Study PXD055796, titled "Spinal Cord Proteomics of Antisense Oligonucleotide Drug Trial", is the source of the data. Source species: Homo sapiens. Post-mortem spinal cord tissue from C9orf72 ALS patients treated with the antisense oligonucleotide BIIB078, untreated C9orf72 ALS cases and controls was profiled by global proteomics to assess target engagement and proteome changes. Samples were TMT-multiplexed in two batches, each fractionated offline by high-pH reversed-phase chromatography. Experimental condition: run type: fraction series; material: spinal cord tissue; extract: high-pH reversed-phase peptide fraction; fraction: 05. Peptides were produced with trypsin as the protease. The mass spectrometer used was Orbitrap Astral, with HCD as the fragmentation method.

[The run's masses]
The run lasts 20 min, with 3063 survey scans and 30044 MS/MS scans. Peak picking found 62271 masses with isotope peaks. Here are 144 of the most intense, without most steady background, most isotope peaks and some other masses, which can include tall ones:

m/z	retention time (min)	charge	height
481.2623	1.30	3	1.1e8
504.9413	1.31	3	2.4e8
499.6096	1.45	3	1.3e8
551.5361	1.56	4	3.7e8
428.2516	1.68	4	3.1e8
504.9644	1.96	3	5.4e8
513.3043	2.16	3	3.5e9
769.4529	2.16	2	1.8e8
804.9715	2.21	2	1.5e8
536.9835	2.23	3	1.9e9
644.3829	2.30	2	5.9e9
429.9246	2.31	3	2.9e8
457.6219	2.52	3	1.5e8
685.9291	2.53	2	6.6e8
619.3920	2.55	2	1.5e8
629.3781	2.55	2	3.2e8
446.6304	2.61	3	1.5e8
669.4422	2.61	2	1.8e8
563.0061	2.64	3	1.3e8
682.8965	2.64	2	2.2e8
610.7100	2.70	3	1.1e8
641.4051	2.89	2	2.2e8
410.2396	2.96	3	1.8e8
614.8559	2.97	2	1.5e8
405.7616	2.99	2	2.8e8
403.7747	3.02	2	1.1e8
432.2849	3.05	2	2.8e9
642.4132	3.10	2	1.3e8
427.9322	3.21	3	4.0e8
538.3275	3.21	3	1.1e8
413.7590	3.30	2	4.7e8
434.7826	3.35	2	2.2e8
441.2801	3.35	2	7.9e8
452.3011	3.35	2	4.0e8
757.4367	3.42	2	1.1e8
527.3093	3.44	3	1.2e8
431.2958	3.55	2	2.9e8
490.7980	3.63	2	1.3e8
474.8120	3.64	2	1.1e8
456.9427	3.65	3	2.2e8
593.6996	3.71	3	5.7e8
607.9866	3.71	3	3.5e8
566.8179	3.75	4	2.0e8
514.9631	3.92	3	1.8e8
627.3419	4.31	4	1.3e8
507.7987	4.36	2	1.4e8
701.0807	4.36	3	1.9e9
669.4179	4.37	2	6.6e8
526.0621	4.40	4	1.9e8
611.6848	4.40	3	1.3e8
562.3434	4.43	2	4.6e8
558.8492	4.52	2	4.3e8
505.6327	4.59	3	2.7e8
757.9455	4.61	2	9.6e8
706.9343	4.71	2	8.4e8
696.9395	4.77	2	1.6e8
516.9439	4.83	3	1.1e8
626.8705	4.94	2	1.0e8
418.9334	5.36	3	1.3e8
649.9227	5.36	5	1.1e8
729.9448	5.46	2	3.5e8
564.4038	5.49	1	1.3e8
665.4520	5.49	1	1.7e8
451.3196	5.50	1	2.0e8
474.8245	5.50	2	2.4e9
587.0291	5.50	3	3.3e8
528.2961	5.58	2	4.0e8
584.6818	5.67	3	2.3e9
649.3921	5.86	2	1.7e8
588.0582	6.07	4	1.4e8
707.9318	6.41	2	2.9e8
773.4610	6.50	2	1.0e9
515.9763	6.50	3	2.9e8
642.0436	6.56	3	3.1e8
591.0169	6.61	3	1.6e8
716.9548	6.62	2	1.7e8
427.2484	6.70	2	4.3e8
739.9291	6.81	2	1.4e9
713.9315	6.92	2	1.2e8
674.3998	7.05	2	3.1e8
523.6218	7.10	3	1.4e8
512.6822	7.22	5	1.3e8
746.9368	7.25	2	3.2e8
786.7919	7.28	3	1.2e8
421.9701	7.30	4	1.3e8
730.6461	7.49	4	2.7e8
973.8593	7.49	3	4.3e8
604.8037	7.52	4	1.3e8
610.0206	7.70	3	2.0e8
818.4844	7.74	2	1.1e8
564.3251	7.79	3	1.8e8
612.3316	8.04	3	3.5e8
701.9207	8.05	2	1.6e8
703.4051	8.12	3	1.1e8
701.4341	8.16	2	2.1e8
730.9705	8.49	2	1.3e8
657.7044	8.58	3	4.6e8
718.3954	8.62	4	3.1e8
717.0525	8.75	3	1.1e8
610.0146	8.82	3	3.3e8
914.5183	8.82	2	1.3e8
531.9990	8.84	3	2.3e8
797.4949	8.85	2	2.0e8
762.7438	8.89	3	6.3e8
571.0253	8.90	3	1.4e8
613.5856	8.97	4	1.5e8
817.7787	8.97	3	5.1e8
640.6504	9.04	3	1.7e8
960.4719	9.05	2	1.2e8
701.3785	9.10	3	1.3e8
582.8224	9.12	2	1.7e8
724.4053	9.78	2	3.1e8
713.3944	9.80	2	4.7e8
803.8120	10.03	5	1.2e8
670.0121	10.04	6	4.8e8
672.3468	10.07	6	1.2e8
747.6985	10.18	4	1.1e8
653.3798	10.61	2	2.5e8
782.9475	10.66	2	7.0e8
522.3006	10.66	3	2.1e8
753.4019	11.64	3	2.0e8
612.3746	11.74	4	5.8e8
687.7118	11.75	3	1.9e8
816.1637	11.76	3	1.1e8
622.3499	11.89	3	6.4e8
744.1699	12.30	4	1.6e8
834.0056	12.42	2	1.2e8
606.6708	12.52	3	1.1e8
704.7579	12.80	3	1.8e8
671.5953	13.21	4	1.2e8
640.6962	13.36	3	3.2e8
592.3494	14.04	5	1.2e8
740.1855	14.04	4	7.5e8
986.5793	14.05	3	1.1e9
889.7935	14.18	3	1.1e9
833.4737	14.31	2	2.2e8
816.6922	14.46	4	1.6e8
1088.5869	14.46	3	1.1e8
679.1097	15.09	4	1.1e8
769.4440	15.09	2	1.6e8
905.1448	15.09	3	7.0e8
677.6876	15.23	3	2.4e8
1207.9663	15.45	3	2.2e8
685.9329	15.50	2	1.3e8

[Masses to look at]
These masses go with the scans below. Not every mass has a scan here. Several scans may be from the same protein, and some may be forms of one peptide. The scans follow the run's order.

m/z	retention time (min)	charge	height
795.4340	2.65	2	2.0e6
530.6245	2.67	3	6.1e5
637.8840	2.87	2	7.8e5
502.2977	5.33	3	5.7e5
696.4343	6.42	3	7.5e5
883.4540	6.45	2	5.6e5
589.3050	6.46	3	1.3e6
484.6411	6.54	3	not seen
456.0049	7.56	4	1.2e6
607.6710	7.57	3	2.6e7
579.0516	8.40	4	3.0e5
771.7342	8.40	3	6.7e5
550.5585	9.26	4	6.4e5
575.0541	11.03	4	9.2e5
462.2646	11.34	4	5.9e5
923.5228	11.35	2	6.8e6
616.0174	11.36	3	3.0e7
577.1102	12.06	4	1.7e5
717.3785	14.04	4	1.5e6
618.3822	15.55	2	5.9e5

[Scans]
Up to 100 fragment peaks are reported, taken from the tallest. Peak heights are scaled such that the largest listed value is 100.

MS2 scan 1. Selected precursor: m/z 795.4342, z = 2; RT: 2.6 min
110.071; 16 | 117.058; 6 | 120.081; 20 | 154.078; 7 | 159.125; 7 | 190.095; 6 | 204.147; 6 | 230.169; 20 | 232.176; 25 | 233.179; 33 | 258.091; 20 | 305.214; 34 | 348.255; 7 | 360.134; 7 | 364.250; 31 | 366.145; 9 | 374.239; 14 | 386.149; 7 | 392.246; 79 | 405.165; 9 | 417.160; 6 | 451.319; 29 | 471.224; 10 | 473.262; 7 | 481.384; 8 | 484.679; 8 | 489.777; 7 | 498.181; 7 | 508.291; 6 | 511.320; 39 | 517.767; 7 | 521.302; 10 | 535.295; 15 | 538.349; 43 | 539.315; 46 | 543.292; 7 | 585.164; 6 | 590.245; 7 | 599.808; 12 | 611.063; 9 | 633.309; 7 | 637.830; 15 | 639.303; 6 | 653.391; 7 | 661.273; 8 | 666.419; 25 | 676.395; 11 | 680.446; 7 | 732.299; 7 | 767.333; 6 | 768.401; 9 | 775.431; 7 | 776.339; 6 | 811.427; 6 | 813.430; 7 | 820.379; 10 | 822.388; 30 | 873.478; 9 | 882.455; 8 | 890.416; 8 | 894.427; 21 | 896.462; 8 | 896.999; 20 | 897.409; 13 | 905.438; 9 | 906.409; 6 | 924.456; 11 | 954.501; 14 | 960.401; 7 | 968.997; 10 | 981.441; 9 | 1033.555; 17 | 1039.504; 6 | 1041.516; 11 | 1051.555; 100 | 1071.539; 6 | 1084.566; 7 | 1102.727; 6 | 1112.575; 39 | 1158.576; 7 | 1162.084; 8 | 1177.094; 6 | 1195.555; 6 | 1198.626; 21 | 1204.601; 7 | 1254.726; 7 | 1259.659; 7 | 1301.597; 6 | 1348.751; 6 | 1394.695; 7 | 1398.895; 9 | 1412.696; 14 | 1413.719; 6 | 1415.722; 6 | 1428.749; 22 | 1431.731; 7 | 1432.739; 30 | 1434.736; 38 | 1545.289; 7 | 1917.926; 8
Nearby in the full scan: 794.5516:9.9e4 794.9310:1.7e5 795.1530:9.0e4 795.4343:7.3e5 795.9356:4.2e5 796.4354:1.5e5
Annotation: 451.319 (y1 +K(tmtpro)), 538.349 (y2 +S), 666.419 (y3 +Q), 954.501 (y5 +C(cam)Q), 1051.555 (y6 +P), 1198.626 (y7 +F), 599.808 (y7++), 392.246 (b1 +(tmtpro)-S), 539.315 (b2 +F), 924.456 (b5 +PC(cam)Q), 1033.555 (y6-H2O), 517.767 (y6-NH3++), 521.302 (b2-H2O), 364.250 (a1), 511.320 (a2), 896.462 (a5), 386.149 (internal PC(cam)Q), 120.081 (immonium F), 305.214 (cleaved tag)
Best hit: (tmtpro)-SFPC(cam)QQSK(tmtpro) (98%)
Source protein: Hexokinase-1 (HK1, P19367)

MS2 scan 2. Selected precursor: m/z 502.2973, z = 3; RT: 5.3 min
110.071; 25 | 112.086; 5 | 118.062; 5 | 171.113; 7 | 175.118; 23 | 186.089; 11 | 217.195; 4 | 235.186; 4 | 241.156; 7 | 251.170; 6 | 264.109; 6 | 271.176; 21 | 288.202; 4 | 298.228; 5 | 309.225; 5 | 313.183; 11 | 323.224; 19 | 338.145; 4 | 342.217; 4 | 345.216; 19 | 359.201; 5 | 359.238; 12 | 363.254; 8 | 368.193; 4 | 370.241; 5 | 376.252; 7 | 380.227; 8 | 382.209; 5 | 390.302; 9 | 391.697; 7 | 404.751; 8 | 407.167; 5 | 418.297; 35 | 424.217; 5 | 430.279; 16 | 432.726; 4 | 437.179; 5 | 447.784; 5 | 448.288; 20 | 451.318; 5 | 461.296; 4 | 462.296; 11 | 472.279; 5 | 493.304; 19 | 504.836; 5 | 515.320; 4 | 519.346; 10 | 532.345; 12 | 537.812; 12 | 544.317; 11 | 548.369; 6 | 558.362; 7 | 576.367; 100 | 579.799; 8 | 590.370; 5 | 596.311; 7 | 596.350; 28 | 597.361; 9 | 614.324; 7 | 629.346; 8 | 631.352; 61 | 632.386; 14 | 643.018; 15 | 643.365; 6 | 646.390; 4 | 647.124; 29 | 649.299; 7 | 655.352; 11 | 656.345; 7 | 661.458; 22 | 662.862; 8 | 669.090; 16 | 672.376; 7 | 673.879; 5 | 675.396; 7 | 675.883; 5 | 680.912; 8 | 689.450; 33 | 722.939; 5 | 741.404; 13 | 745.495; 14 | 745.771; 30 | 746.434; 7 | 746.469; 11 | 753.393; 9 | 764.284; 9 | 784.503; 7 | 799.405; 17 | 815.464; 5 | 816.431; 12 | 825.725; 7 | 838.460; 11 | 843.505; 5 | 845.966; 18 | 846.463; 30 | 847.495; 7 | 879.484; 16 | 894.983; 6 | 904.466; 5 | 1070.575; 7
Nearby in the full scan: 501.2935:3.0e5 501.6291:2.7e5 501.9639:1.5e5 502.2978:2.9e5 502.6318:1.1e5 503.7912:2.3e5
Annotation: 175.118 (y1 +R), 288.202 (y2 +L), 359.238 (y3 +A), 430.279 (y4 +A), 544.317 (y5 +N), 631.352 (y6 +S), 816.431 (y8 +GQ), 418.297 (b1 +(tmtpro)-L), 519.346 (b2 +T), 576.367 (b3 +G), 689.450 (b4 +L), 746.469 (b5 +G), 271.176 (y2-NH3), 342.217 (y3-NH3), 614.324 (y6-NH3), 741.404 (y7-H2O), 799.405 (y8-NH3), 558.362 (b3-H2O), 390.302 (a1), 548.369 (a3), 661.458 (a4), 112.086 (immonium R-NH3)
Best hit: (tmtpro)-LTGLGQSNAALR (99%)
Source protein: Golgin subfamily A member 3 (GOLGA3, Q08378)

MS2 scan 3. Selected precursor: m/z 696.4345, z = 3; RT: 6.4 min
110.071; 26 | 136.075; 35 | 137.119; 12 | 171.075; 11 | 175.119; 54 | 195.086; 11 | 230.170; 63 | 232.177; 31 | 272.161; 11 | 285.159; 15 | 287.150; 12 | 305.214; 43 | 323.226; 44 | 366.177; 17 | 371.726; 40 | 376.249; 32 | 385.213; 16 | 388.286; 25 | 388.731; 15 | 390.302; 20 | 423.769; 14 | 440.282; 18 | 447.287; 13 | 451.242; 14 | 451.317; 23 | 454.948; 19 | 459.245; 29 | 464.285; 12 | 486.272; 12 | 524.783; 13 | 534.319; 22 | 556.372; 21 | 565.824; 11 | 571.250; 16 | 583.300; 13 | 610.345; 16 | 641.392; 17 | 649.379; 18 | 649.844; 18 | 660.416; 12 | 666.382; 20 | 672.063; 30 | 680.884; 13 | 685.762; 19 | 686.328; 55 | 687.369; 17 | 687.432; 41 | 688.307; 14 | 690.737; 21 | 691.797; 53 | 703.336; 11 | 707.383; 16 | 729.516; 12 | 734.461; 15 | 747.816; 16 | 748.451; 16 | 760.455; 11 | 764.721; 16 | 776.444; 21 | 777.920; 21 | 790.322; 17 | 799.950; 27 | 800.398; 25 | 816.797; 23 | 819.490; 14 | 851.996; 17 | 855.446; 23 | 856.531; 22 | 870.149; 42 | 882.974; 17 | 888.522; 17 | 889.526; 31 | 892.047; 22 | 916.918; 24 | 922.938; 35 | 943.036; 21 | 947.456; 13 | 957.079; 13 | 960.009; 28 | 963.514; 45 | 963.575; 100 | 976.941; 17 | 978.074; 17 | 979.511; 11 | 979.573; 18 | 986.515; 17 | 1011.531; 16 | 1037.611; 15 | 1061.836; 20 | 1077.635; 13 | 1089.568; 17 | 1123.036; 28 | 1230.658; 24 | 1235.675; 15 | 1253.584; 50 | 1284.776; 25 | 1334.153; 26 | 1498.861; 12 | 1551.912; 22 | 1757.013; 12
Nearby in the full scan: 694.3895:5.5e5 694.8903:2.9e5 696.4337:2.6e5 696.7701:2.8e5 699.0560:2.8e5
Annotation: 451.317 (y1 +K(tmtpro)), 556.372 (y4++ +EVK(tmtpro)), 856.531 (y10++), 376.249 (b1 +(tmtpro)-A), 447.287 (b2 +A), 534.319 (b3 +S), 776.444 (b5 +LE), 889.526 (b6 +L), 748.451 (a5), 305.214 (cleaved tag)
Best hit: (tmtpro)-AASLELSEVK(tmtpro)K(tmtpro) (90%)
Source protein: Golgin subfamily A member 3 (GOLGA3, Q08378)

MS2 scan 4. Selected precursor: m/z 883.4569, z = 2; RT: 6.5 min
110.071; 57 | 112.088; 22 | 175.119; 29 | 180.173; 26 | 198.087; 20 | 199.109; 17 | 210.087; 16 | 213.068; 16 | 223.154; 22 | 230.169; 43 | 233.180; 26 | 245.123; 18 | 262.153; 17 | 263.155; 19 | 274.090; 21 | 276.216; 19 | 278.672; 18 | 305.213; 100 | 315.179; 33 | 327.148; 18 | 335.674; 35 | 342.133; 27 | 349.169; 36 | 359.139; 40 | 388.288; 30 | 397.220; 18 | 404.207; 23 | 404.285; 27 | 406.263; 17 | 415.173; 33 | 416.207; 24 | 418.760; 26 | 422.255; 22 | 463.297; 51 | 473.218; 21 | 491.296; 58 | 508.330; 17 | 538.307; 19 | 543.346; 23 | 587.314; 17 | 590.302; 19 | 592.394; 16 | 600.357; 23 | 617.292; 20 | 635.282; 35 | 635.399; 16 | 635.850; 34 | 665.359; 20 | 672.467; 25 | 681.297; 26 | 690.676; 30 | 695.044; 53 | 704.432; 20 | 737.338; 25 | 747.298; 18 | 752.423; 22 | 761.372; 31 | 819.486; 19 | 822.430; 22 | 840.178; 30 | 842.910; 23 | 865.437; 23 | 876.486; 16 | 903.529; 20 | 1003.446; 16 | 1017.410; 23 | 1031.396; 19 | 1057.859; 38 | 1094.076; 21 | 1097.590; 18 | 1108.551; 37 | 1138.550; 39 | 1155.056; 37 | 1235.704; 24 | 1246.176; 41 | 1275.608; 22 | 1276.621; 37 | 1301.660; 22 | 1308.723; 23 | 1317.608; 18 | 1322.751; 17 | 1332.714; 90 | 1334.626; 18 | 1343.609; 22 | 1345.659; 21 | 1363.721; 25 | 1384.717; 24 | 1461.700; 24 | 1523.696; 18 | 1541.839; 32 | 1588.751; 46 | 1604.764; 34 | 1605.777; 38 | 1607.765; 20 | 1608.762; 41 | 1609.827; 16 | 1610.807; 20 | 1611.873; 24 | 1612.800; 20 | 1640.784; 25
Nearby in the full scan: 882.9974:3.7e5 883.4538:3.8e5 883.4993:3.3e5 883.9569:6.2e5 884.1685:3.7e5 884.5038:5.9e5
Annotation: 175.119 (y1 +R), 262.153 (y2 +S), 865.437 (y7), 1138.550 (y9 +LC(cam)), 1275.608 (y10 +H), 491.296 (b1 +(tmtpro)-W), 245.123 (y2-NH3), 463.297 (a1), 600.357 (a2), 110.071 (immonium H), 112.088 (immonium R-NH3), 305.213 (cleaved tag)
Best hit: (tmtpro)-WHLC(cam)PTLYESR (90%)
Source protein: UPF0696 protein C11orf68 (C11orf68, Q9H3H3)

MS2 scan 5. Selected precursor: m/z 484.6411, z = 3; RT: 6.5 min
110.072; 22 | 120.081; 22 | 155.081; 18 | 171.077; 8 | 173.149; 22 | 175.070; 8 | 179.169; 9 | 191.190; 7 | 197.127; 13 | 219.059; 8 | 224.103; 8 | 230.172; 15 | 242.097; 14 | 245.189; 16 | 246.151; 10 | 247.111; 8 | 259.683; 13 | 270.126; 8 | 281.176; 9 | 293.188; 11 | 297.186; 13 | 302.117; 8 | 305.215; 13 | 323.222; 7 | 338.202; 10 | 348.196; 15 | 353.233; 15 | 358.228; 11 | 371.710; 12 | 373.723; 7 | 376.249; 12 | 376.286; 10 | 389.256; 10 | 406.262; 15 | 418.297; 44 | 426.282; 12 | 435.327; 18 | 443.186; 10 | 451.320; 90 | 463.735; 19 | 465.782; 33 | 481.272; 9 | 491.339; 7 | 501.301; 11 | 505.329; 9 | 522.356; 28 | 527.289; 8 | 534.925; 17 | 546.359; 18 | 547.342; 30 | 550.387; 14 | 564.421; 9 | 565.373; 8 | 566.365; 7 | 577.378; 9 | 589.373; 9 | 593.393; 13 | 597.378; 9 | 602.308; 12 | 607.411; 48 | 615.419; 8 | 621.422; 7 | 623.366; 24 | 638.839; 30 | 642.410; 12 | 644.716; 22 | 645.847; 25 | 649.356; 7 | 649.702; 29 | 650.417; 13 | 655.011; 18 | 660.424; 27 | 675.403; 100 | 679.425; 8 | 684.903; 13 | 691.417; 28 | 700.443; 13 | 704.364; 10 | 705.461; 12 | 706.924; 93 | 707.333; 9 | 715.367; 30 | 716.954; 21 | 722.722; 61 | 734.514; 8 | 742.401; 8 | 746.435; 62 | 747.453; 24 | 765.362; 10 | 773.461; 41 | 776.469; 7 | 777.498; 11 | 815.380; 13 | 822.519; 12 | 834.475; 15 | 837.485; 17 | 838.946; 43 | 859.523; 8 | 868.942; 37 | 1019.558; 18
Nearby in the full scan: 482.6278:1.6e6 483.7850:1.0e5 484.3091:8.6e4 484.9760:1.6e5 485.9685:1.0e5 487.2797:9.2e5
Annotation: 451.320 (y1 +K(tmtpro)), 522.356 (y2 +A), 593.393 (y3 +A), 389.256 (y5++ +AL), 418.297 (b1 +(tmtpro)-L), 546.359 (b2 +Q), 675.403 (b3 +E), 746.435 (b4 +A), 859.523 (b5 +L), 505.329 (y2-NH3), 305.215 (cleaved tag)
Best hit: (tmtpro)-LQEALAAK(tmtpro) (99%)
Source protein: Golgin subfamily A member 3 (GOLGA3, Q08378)

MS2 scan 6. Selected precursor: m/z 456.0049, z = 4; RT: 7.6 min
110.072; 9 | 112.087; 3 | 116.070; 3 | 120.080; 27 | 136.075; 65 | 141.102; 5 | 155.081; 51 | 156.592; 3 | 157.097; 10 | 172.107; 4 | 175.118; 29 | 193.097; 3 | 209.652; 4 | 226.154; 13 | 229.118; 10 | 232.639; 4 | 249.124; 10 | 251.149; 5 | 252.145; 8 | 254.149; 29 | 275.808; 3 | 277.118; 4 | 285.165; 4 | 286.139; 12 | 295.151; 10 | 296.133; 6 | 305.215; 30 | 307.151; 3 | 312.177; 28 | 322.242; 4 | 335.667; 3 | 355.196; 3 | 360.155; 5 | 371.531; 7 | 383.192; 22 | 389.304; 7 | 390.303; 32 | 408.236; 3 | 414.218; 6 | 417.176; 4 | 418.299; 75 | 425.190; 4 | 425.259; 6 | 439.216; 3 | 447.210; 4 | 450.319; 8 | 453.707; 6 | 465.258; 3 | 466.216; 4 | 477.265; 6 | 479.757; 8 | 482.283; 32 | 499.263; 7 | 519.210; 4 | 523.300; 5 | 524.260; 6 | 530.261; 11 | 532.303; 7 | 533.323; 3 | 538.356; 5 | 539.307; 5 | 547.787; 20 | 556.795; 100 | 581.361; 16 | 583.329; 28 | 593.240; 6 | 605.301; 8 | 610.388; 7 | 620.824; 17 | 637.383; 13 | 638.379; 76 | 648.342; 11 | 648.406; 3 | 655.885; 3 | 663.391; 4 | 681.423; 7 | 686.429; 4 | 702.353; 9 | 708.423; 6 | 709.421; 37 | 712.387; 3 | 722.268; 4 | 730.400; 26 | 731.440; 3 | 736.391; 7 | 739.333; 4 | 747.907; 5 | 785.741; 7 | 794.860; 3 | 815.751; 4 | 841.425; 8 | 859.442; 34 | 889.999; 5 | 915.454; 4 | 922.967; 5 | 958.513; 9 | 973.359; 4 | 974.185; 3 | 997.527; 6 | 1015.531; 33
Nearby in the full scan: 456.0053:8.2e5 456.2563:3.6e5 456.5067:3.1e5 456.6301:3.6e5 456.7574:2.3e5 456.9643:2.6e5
Annotation: 175.118 (y1 +R), 312.177 (y2 +H), 156.592 (y2++), 425.259 (y3 +L), 482.283 (y4 +G), 583.329 (y5 +T), 730.400 (y6 +F), 859.442 (y7 +E), 958.513 (y8 +V), 479.757 (y8++), 1015.531 (y9 +G), 556.795 (y10++ +P), 371.531 (y10+++), 620.824 (y12++ +GA), 414.218 (y12+++), 702.353 (y13++ +Y), 418.299 (b1 +(tmtpro)-I), 581.361 (b2 +Y), 638.379 (b3 +G), 709.421 (b4 +A), 295.151 (y2-NH3), 408.236 (y3-NH3), 465.258 (y4-NH3), 712.387 (y6-H2O), 841.425 (y7-H2O), 997.527 (y9-H2O), 499.263 (y9-H2O++), 547.787 (y10-H2O++), 390.303 (a1), 610.388 (a3), 681.423 (a4), 155.081 (internal PG), 157.097 (internal GV), 229.118 (internal VE), 249.124 (internal FT), 251.149 (internal LH), 254.149 (internal PGV), 277.118 (internal EF), 286.139 (internal GVE), 383.192 (internal PGVE), 530.261 (internal PGVEF), 110.072 (immonium H), 112.087 (immonium R-NH3), 120.080 (immonium F), 136.075 (immonium Y), 305.215 (cleaved tag)
Best hit: (tmtpro)-IYGAPGVEFTGLHR (99%)
Source protein: Lethal(2) giant larvae protein homolog 1 (LLGL1, Q15334)

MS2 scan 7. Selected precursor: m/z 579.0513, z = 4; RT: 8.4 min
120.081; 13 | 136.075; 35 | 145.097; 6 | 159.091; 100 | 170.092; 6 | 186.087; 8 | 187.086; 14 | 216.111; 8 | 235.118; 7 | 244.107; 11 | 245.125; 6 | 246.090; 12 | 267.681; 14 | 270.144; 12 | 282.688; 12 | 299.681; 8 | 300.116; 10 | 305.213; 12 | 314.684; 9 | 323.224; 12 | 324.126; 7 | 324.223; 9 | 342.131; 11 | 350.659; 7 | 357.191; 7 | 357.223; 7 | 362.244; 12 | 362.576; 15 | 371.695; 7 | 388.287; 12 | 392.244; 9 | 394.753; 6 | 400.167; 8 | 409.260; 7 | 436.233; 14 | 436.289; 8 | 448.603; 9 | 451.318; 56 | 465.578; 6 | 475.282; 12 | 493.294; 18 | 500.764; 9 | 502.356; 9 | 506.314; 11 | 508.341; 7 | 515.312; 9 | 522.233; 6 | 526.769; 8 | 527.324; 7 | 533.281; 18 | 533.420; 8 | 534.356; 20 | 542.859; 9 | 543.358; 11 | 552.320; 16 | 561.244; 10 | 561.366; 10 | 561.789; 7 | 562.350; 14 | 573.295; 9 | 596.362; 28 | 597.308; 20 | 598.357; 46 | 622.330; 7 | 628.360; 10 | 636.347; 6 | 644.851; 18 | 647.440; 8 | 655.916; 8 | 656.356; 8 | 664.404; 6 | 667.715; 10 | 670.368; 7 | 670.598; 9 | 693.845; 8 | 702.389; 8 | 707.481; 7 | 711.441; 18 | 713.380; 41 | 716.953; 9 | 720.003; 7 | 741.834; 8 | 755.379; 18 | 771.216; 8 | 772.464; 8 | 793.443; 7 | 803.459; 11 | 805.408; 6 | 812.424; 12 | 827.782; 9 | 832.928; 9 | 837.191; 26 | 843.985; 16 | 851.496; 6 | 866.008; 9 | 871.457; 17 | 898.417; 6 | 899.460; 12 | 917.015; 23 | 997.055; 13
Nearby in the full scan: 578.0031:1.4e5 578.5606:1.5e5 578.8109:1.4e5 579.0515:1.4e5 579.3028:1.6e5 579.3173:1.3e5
Annotation: 451.318 (y1 +K(tmtpro)), 598.357 (y2 +M(ox)), 299.681 (y2++), 711.441 (y3 +I), 392.244 (b1 +(tmtpro)-S), 493.294 (b2 +T), 656.356 (b3 +Y), 713.380 (b4 +G), 899.460 (b5 +W), 534.356 (y2-CH4SO), 267.681 (y2-CH4SO++), 647.440 (y3-CH4SO), 475.282 (b2-H2O), 628.360 (a3), 136.075 (immonium Y), 159.091 (immonium W), 305.213 (cleaved tag)
Best hit: (tmtpro)-STYGWTAN(deam)MERIM(ox)K(tmtpro) (90%)
Source protein: Heat shock protein HSP 90-alpha (HSP90AA1, P07900) (or a close relative)

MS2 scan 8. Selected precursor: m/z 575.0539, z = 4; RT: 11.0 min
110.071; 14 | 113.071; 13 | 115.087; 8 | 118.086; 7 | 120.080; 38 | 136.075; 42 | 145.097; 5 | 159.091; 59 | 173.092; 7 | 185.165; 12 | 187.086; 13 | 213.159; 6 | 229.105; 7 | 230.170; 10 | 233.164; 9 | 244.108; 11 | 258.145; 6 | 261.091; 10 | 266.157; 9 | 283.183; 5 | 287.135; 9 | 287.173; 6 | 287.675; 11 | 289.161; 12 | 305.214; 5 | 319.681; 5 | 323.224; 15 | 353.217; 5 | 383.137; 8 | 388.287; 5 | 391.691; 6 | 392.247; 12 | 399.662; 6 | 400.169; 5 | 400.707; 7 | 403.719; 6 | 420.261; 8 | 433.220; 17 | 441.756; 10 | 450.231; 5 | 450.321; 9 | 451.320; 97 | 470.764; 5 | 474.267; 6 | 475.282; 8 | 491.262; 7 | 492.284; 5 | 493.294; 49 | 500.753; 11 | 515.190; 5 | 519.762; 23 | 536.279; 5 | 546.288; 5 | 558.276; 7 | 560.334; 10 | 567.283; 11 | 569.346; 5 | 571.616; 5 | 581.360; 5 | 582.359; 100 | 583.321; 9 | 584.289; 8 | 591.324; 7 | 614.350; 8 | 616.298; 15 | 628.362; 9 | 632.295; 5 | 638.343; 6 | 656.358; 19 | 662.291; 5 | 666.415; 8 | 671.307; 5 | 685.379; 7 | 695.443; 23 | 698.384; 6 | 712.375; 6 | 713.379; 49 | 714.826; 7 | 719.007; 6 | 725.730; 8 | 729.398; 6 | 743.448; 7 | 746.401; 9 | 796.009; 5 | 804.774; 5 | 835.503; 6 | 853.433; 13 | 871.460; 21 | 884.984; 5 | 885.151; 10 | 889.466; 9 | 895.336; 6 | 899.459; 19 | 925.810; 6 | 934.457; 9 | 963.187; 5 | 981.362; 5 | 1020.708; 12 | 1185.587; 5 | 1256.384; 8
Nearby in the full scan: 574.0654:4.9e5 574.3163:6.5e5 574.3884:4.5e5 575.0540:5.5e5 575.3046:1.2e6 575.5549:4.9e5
Against scan 7, this peptide measures about 15.99 Da lighter. Shared peaks include scan 7's b1, b2, b3, b4, b5 and y1. Shifted by that mass: scan 7's y2 to 582.359, y3 to 695.443.
Annotation: 451.320 (y1 +K(tmtpro)), 582.359 (y2 +M), 695.443 (y3 +I), 392.247 (b1 +(tmtpro)-S), 493.294 (b2 +T), 656.358 (b3 +Y), 713.379 (b4 +G), 899.459 (b5 +W), 475.282 (b2-H2O), 638.343 (b3-H2O), 628.362 (a3), 871.460 (a5), 145.097 (internal TA-CO), 173.092 (internal TA), 244.108 (internal GW), 261.091 (internal ME), 136.075 (immonium Y), 159.091 (immonium W), 305.214 (cleaved tag)
Best hit: (tmtpro)-STYGWTAN(deam)MERIMK(tmtpro) (85%)
Source protein: Heat shock protein HSP 90-alpha (HSP90AA1, P07900) (or a close relative)

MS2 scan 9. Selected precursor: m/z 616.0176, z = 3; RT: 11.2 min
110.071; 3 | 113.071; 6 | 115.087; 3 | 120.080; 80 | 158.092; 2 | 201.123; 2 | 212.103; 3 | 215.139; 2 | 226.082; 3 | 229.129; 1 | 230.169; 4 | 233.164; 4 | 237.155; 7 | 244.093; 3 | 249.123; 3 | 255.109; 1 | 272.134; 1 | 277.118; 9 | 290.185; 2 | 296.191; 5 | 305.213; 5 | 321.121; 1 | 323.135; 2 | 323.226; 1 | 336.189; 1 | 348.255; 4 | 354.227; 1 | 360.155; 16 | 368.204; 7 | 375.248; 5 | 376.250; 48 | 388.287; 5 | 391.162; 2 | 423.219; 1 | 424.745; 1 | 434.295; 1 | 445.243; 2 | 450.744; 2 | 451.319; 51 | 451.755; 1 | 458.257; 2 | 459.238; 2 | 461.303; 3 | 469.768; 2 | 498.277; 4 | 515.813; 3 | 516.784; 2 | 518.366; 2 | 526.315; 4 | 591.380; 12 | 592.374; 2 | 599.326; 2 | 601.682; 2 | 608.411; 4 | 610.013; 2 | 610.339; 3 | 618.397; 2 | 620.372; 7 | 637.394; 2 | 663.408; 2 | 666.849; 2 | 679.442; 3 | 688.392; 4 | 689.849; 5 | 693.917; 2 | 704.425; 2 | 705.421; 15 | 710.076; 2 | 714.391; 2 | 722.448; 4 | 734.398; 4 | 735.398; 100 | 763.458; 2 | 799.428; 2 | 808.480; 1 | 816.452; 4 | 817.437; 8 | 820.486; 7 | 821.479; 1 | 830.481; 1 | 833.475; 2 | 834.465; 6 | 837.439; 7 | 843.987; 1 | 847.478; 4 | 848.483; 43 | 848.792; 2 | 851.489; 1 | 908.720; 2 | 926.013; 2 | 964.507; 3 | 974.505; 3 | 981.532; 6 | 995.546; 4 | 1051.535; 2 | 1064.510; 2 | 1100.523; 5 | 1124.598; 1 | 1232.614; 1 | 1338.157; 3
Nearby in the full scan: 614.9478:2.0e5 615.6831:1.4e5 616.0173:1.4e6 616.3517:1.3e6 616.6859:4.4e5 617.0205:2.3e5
Annotation: 451.319 (y1 +K(tmtpro)), 722.448 (y3 +NR(cit)), 851.489 (y4 +E), 376.250 (b1 +(tmtpro)-A), 620.372 (b3 +PF), 735.398 (b4 +D), 848.483 (b5 +L), 995.546 (b6 +F), 1124.598 (b7 +E), 434.295 (y1-NH3), 591.380 (y2-NH3), 296.191 (y2-NH3++), 705.421 (y3-NH3), 833.475 (y4-H2O), 834.465 (y4-NH3), 981.532 (y5-NH3), 689.849 (b9-NH3++), 348.255 (a1), 592.374 (a3), 820.486 (a5), 610.013 (precursor-H2O+++), 610.339 (precursor-NH3+++), 226.082 (internal EN-H2O), 244.093 (internal EN), 249.123 (internal FE-CO), 272.134 (internal NR(cit)), 277.118 (internal FE), 360.155 (internal PFD), 391.162 (internal FEN), 120.080 (immonium F), 305.213 (cleaved tag)
Best hit: (tmtpro)-APFDLFENR(cit)K(tmtpro) (90%)
Source protein: Heat shock protein HSP 90-alpha (HSP90AA1, P07900)

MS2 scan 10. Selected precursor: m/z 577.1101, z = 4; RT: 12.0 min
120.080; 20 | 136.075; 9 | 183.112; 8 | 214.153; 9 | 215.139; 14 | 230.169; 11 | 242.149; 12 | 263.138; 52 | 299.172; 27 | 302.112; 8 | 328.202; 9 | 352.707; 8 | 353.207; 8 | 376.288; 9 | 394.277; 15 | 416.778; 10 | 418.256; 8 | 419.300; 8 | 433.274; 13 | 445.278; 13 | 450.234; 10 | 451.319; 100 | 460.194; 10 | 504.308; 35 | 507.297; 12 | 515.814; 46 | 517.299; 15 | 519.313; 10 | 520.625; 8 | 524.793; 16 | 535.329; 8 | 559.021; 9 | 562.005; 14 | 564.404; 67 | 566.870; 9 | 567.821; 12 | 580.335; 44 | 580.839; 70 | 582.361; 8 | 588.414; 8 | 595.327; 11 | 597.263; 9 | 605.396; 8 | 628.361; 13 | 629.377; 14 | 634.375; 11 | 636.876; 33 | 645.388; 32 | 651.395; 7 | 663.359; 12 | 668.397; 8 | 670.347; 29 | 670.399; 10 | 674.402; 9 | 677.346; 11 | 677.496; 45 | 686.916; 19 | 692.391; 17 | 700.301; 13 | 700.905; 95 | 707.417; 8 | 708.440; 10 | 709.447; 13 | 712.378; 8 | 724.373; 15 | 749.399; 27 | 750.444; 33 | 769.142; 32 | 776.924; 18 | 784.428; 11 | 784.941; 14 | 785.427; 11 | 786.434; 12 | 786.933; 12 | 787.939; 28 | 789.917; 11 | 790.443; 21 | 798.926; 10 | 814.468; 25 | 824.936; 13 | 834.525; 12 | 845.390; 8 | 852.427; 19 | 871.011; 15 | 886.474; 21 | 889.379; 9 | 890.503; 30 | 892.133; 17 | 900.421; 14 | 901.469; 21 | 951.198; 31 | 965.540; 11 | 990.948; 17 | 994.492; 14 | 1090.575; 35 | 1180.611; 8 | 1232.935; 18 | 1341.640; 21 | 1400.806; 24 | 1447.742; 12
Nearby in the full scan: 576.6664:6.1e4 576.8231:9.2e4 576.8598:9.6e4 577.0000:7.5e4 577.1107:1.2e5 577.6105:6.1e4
Annotation: 451.319 (y1 +K(tmtpro)), 564.404 (y2 +L), 515.814 (b6++), 580.335 (b7++ +E), 636.876 (b8++ +L), 1400.806 (b9 +Q), 700.905 (b9++), 750.444 (b10++ +V), 814.468 (b11++ +Q), 871.011 (b12++ +I), 507.297 (b6-NH3++), 628.361 (b8-NH3++), 692.391 (b9-NH3++), 580.839 (b7++ M+1)
Best hit: (tmtpro)-RIEVVEELQVQILK(tmtpro) isolated at M+1 (99%)
Source protein: E3 ubiquitin-protein ligase RNF123 (RNF123, Q5XPI4)

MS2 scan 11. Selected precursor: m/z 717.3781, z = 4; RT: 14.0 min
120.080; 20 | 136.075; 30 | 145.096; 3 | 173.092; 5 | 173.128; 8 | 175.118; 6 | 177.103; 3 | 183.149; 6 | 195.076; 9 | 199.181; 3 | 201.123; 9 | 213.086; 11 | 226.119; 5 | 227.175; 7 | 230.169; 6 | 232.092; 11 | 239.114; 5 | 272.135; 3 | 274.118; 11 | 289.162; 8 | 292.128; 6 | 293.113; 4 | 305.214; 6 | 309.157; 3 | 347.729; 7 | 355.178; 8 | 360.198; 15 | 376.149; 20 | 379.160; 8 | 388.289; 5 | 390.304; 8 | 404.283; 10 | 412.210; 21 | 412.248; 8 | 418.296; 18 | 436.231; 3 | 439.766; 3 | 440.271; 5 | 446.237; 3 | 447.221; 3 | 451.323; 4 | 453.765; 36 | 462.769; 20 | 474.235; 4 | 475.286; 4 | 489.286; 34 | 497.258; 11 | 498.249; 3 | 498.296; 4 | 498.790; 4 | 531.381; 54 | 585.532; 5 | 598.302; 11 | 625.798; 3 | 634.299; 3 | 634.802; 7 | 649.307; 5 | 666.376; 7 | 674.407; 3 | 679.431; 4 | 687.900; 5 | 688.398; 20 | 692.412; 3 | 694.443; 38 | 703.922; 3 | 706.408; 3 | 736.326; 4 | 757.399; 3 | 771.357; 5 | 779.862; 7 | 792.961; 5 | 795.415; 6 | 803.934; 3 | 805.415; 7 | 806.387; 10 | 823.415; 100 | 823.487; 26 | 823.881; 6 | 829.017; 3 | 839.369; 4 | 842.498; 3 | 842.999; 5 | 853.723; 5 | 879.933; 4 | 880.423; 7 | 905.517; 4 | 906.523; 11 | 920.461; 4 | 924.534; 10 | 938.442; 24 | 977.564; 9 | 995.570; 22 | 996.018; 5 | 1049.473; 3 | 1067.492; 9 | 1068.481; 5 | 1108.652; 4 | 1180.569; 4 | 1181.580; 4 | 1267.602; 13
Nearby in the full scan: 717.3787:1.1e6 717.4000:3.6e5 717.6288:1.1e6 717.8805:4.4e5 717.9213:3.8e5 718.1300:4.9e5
Annotation: 175.118 (y1 +R), 289.162 (y2 +N), 360.198 (y3 +A), 497.258 (y4 +H), 598.302 (y5 +T), 823.415 (y7 +PQ), 412.210 (y7++), 938.442 (y8 +D), 1067.492 (y9 +E), 1180.569 (y10 +L), 1267.602 (y11 +S), 634.299 (y11++), 779.862 (y14++ +SGF), 879.933 (y16++ +LS), 418.296 (b1 +(tmtpro)-L), 531.381 (b2 +L), 694.443 (b3 +Y), 823.487 (b4 +E), 924.534 (b5 +T), 995.570 (b6 +A), 1108.652 (b7 +L), 272.135 (y2-NH3), 805.415 (y7-H2O), 806.387 (y7-NH3), 1049.473 (y9-H2O), 625.798 (y11-NH3++), 771.357 (y14-NH3++), 906.523 (b5-H2O), 977.564 (b6-H2O), 390.304 (a1), 145.096 (internal TA-CO), 173.092 (internal TA), 173.128 (internal LS-CO), 199.181 (internal LL-CO), 201.123 (internal LS), 213.086 (internal DP), 226.119 (internal PQ), 227.175 (internal LL), 232.092 (internal SSG), 239.114 (internal TH), 274.118 (internal SGF-H2O), 292.128 (internal SGF), 293.113 (internal YE), 379.160 (internal SSGF), 649.307 (internal PQTHAN), 120.080 (immonium F), 136.075 (immonium Y), 305.214 (cleaved tag), 1181.580 (y10 M+1)
Best hit: (tmtpro)-LLYETALLSSGFSLEDPQTHANR (99%)
Source protein: Heat shock protein HSP 90-alpha (HSP90AA1, P07900)

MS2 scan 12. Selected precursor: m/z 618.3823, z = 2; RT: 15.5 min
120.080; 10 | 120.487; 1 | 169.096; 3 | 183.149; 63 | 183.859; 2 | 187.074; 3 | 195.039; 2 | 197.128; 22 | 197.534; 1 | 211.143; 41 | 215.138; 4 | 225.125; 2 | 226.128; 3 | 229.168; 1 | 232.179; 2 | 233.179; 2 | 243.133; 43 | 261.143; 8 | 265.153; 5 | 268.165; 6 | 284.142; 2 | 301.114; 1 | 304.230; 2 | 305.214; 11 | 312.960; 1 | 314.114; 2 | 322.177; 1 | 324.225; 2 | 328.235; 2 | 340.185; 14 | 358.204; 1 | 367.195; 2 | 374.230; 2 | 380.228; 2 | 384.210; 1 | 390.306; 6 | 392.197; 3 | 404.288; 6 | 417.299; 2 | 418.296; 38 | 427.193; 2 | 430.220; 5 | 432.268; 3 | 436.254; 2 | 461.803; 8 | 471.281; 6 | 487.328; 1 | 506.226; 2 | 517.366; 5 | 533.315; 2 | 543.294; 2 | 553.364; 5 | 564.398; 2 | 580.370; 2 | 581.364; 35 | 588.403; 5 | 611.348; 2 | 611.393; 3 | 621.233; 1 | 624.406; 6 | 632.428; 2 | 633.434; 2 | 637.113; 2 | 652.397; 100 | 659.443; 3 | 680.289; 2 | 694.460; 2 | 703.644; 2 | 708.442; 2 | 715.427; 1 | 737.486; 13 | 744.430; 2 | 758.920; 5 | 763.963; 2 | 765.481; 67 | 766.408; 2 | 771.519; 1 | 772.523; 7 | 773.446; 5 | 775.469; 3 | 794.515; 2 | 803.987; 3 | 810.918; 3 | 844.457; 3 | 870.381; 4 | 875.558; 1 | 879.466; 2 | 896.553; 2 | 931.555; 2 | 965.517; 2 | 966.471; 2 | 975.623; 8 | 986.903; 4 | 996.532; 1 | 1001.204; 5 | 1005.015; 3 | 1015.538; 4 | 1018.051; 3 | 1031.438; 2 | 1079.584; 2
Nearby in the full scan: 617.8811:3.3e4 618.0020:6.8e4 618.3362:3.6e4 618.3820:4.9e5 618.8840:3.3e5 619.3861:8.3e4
Annotation: 261.143 (y2 +EI), 374.230 (y3 +I), 471.281 (y4 +P), 418.296 (b1 +(tmtpro)-I), 581.364 (b2 +Y), 652.397 (b3 +A), 765.481 (b4 +I), 975.623 (b6 +PI), 243.133 (y2-H2O), 390.306 (a1), 553.364 (a2), 624.406 (a3), 737.486 (a4), 183.149 (internal IP-CO), 211.143 (internal IP), 322.177 (internal PIE-H2O), 324.225 (internal IPI), 340.185 (internal PIE), 305.214 (cleaved tag)
Best hit: (tmtpro)-IYAIPIEI (95%)
Source protein: Hexokinase-1 (HK1, P19367)

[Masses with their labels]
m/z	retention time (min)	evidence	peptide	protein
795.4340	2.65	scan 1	(tmtpro)-SFPC(cam)QQSK(tmtpro)	HK1
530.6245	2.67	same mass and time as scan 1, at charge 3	(tmtpro)-SFPC(cam)QQSK(tmtpro)	HK1
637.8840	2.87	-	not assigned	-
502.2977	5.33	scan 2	(tmtpro)-LTGLGQSNAALR	GOLGA3
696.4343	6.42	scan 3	(tmtpro)-AASLELSEVK(tmtpro)K(tmtpro)	GOLGA3
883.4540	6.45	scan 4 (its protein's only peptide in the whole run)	(tmtpro)-WHLC(cam)PTLYESR	C11orf68 (rests on one peptide)
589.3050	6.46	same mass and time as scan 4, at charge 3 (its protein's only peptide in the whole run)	(tmtpro)-WHLC(cam)PTLYESR	C11orf68 (rests on one peptide)
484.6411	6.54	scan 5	(tmtpro)-LQEALAAK(tmtpro)	GOLGA3
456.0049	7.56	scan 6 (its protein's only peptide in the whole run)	(tmtpro)-IYGAPGVEFTGLHR	LLGL1 (rests on one peptide)
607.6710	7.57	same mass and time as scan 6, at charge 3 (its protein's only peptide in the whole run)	(tmtpro)-IYGAPGVEFTGLHR	LLGL1 (rests on one peptide)
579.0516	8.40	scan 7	(tmtpro)-STYGWTAN(deam)MERIM(ox)K(tmtpro)	HSP90AA1 (or a close relative)
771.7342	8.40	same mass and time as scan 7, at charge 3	(tmtpro)-STYGWTAN(deam)MERIM(ox)K(tmtpro)	HSP90AA1 (or a close relative)
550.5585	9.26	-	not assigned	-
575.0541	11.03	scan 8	(tmtpro)-STYGWTAN(deam)MERIMK(tmtpro)	HSP90AA1 (or a close relative)
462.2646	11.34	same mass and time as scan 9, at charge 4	(tmtpro)-APFDLFENR(cit)K(tmtpro)	HSP90AA1
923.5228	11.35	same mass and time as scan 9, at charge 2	(tmtpro)-APFDLFENR(cit)K(tmtpro)	HSP90AA1
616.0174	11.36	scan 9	(tmtpro)-APFDLFENR(cit)K(tmtpro)	HSP90AA1
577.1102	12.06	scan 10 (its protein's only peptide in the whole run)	(tmtpro)-RIEVVEELQVQILK(tmtpro) isolated at M+1	RNF123 (rests on one peptide)
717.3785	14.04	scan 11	(tmtpro)-LLYETALLSSGFSLEDPQTHANR	HSP90AA1
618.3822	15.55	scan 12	(tmtpro)-IYAIPIEI	HK1

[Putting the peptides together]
- Scans 1 and 12: 2 peptides of Hexokinase-1 (HK1, P19367). These scans cover residues 155-162 and 559-566 of its 917 residues.
- Scans 2, 3 and 5: 3 peptides of Golgin subfamily A member 3 (GOLGA3, Q08378). These scans cover residues 1010-1017, 1121-1132 and 1211-1221 of its 1498 residues.
- Scans 7, 8, 9 and 11: 3 peptides of Heat shock protein HSP 90-alpha (HSP90AA1, P07900). These scans cover residues 347-356, 602-615 and 665-687 of its 732 residues. 1 of the peptides could also come from a close relative.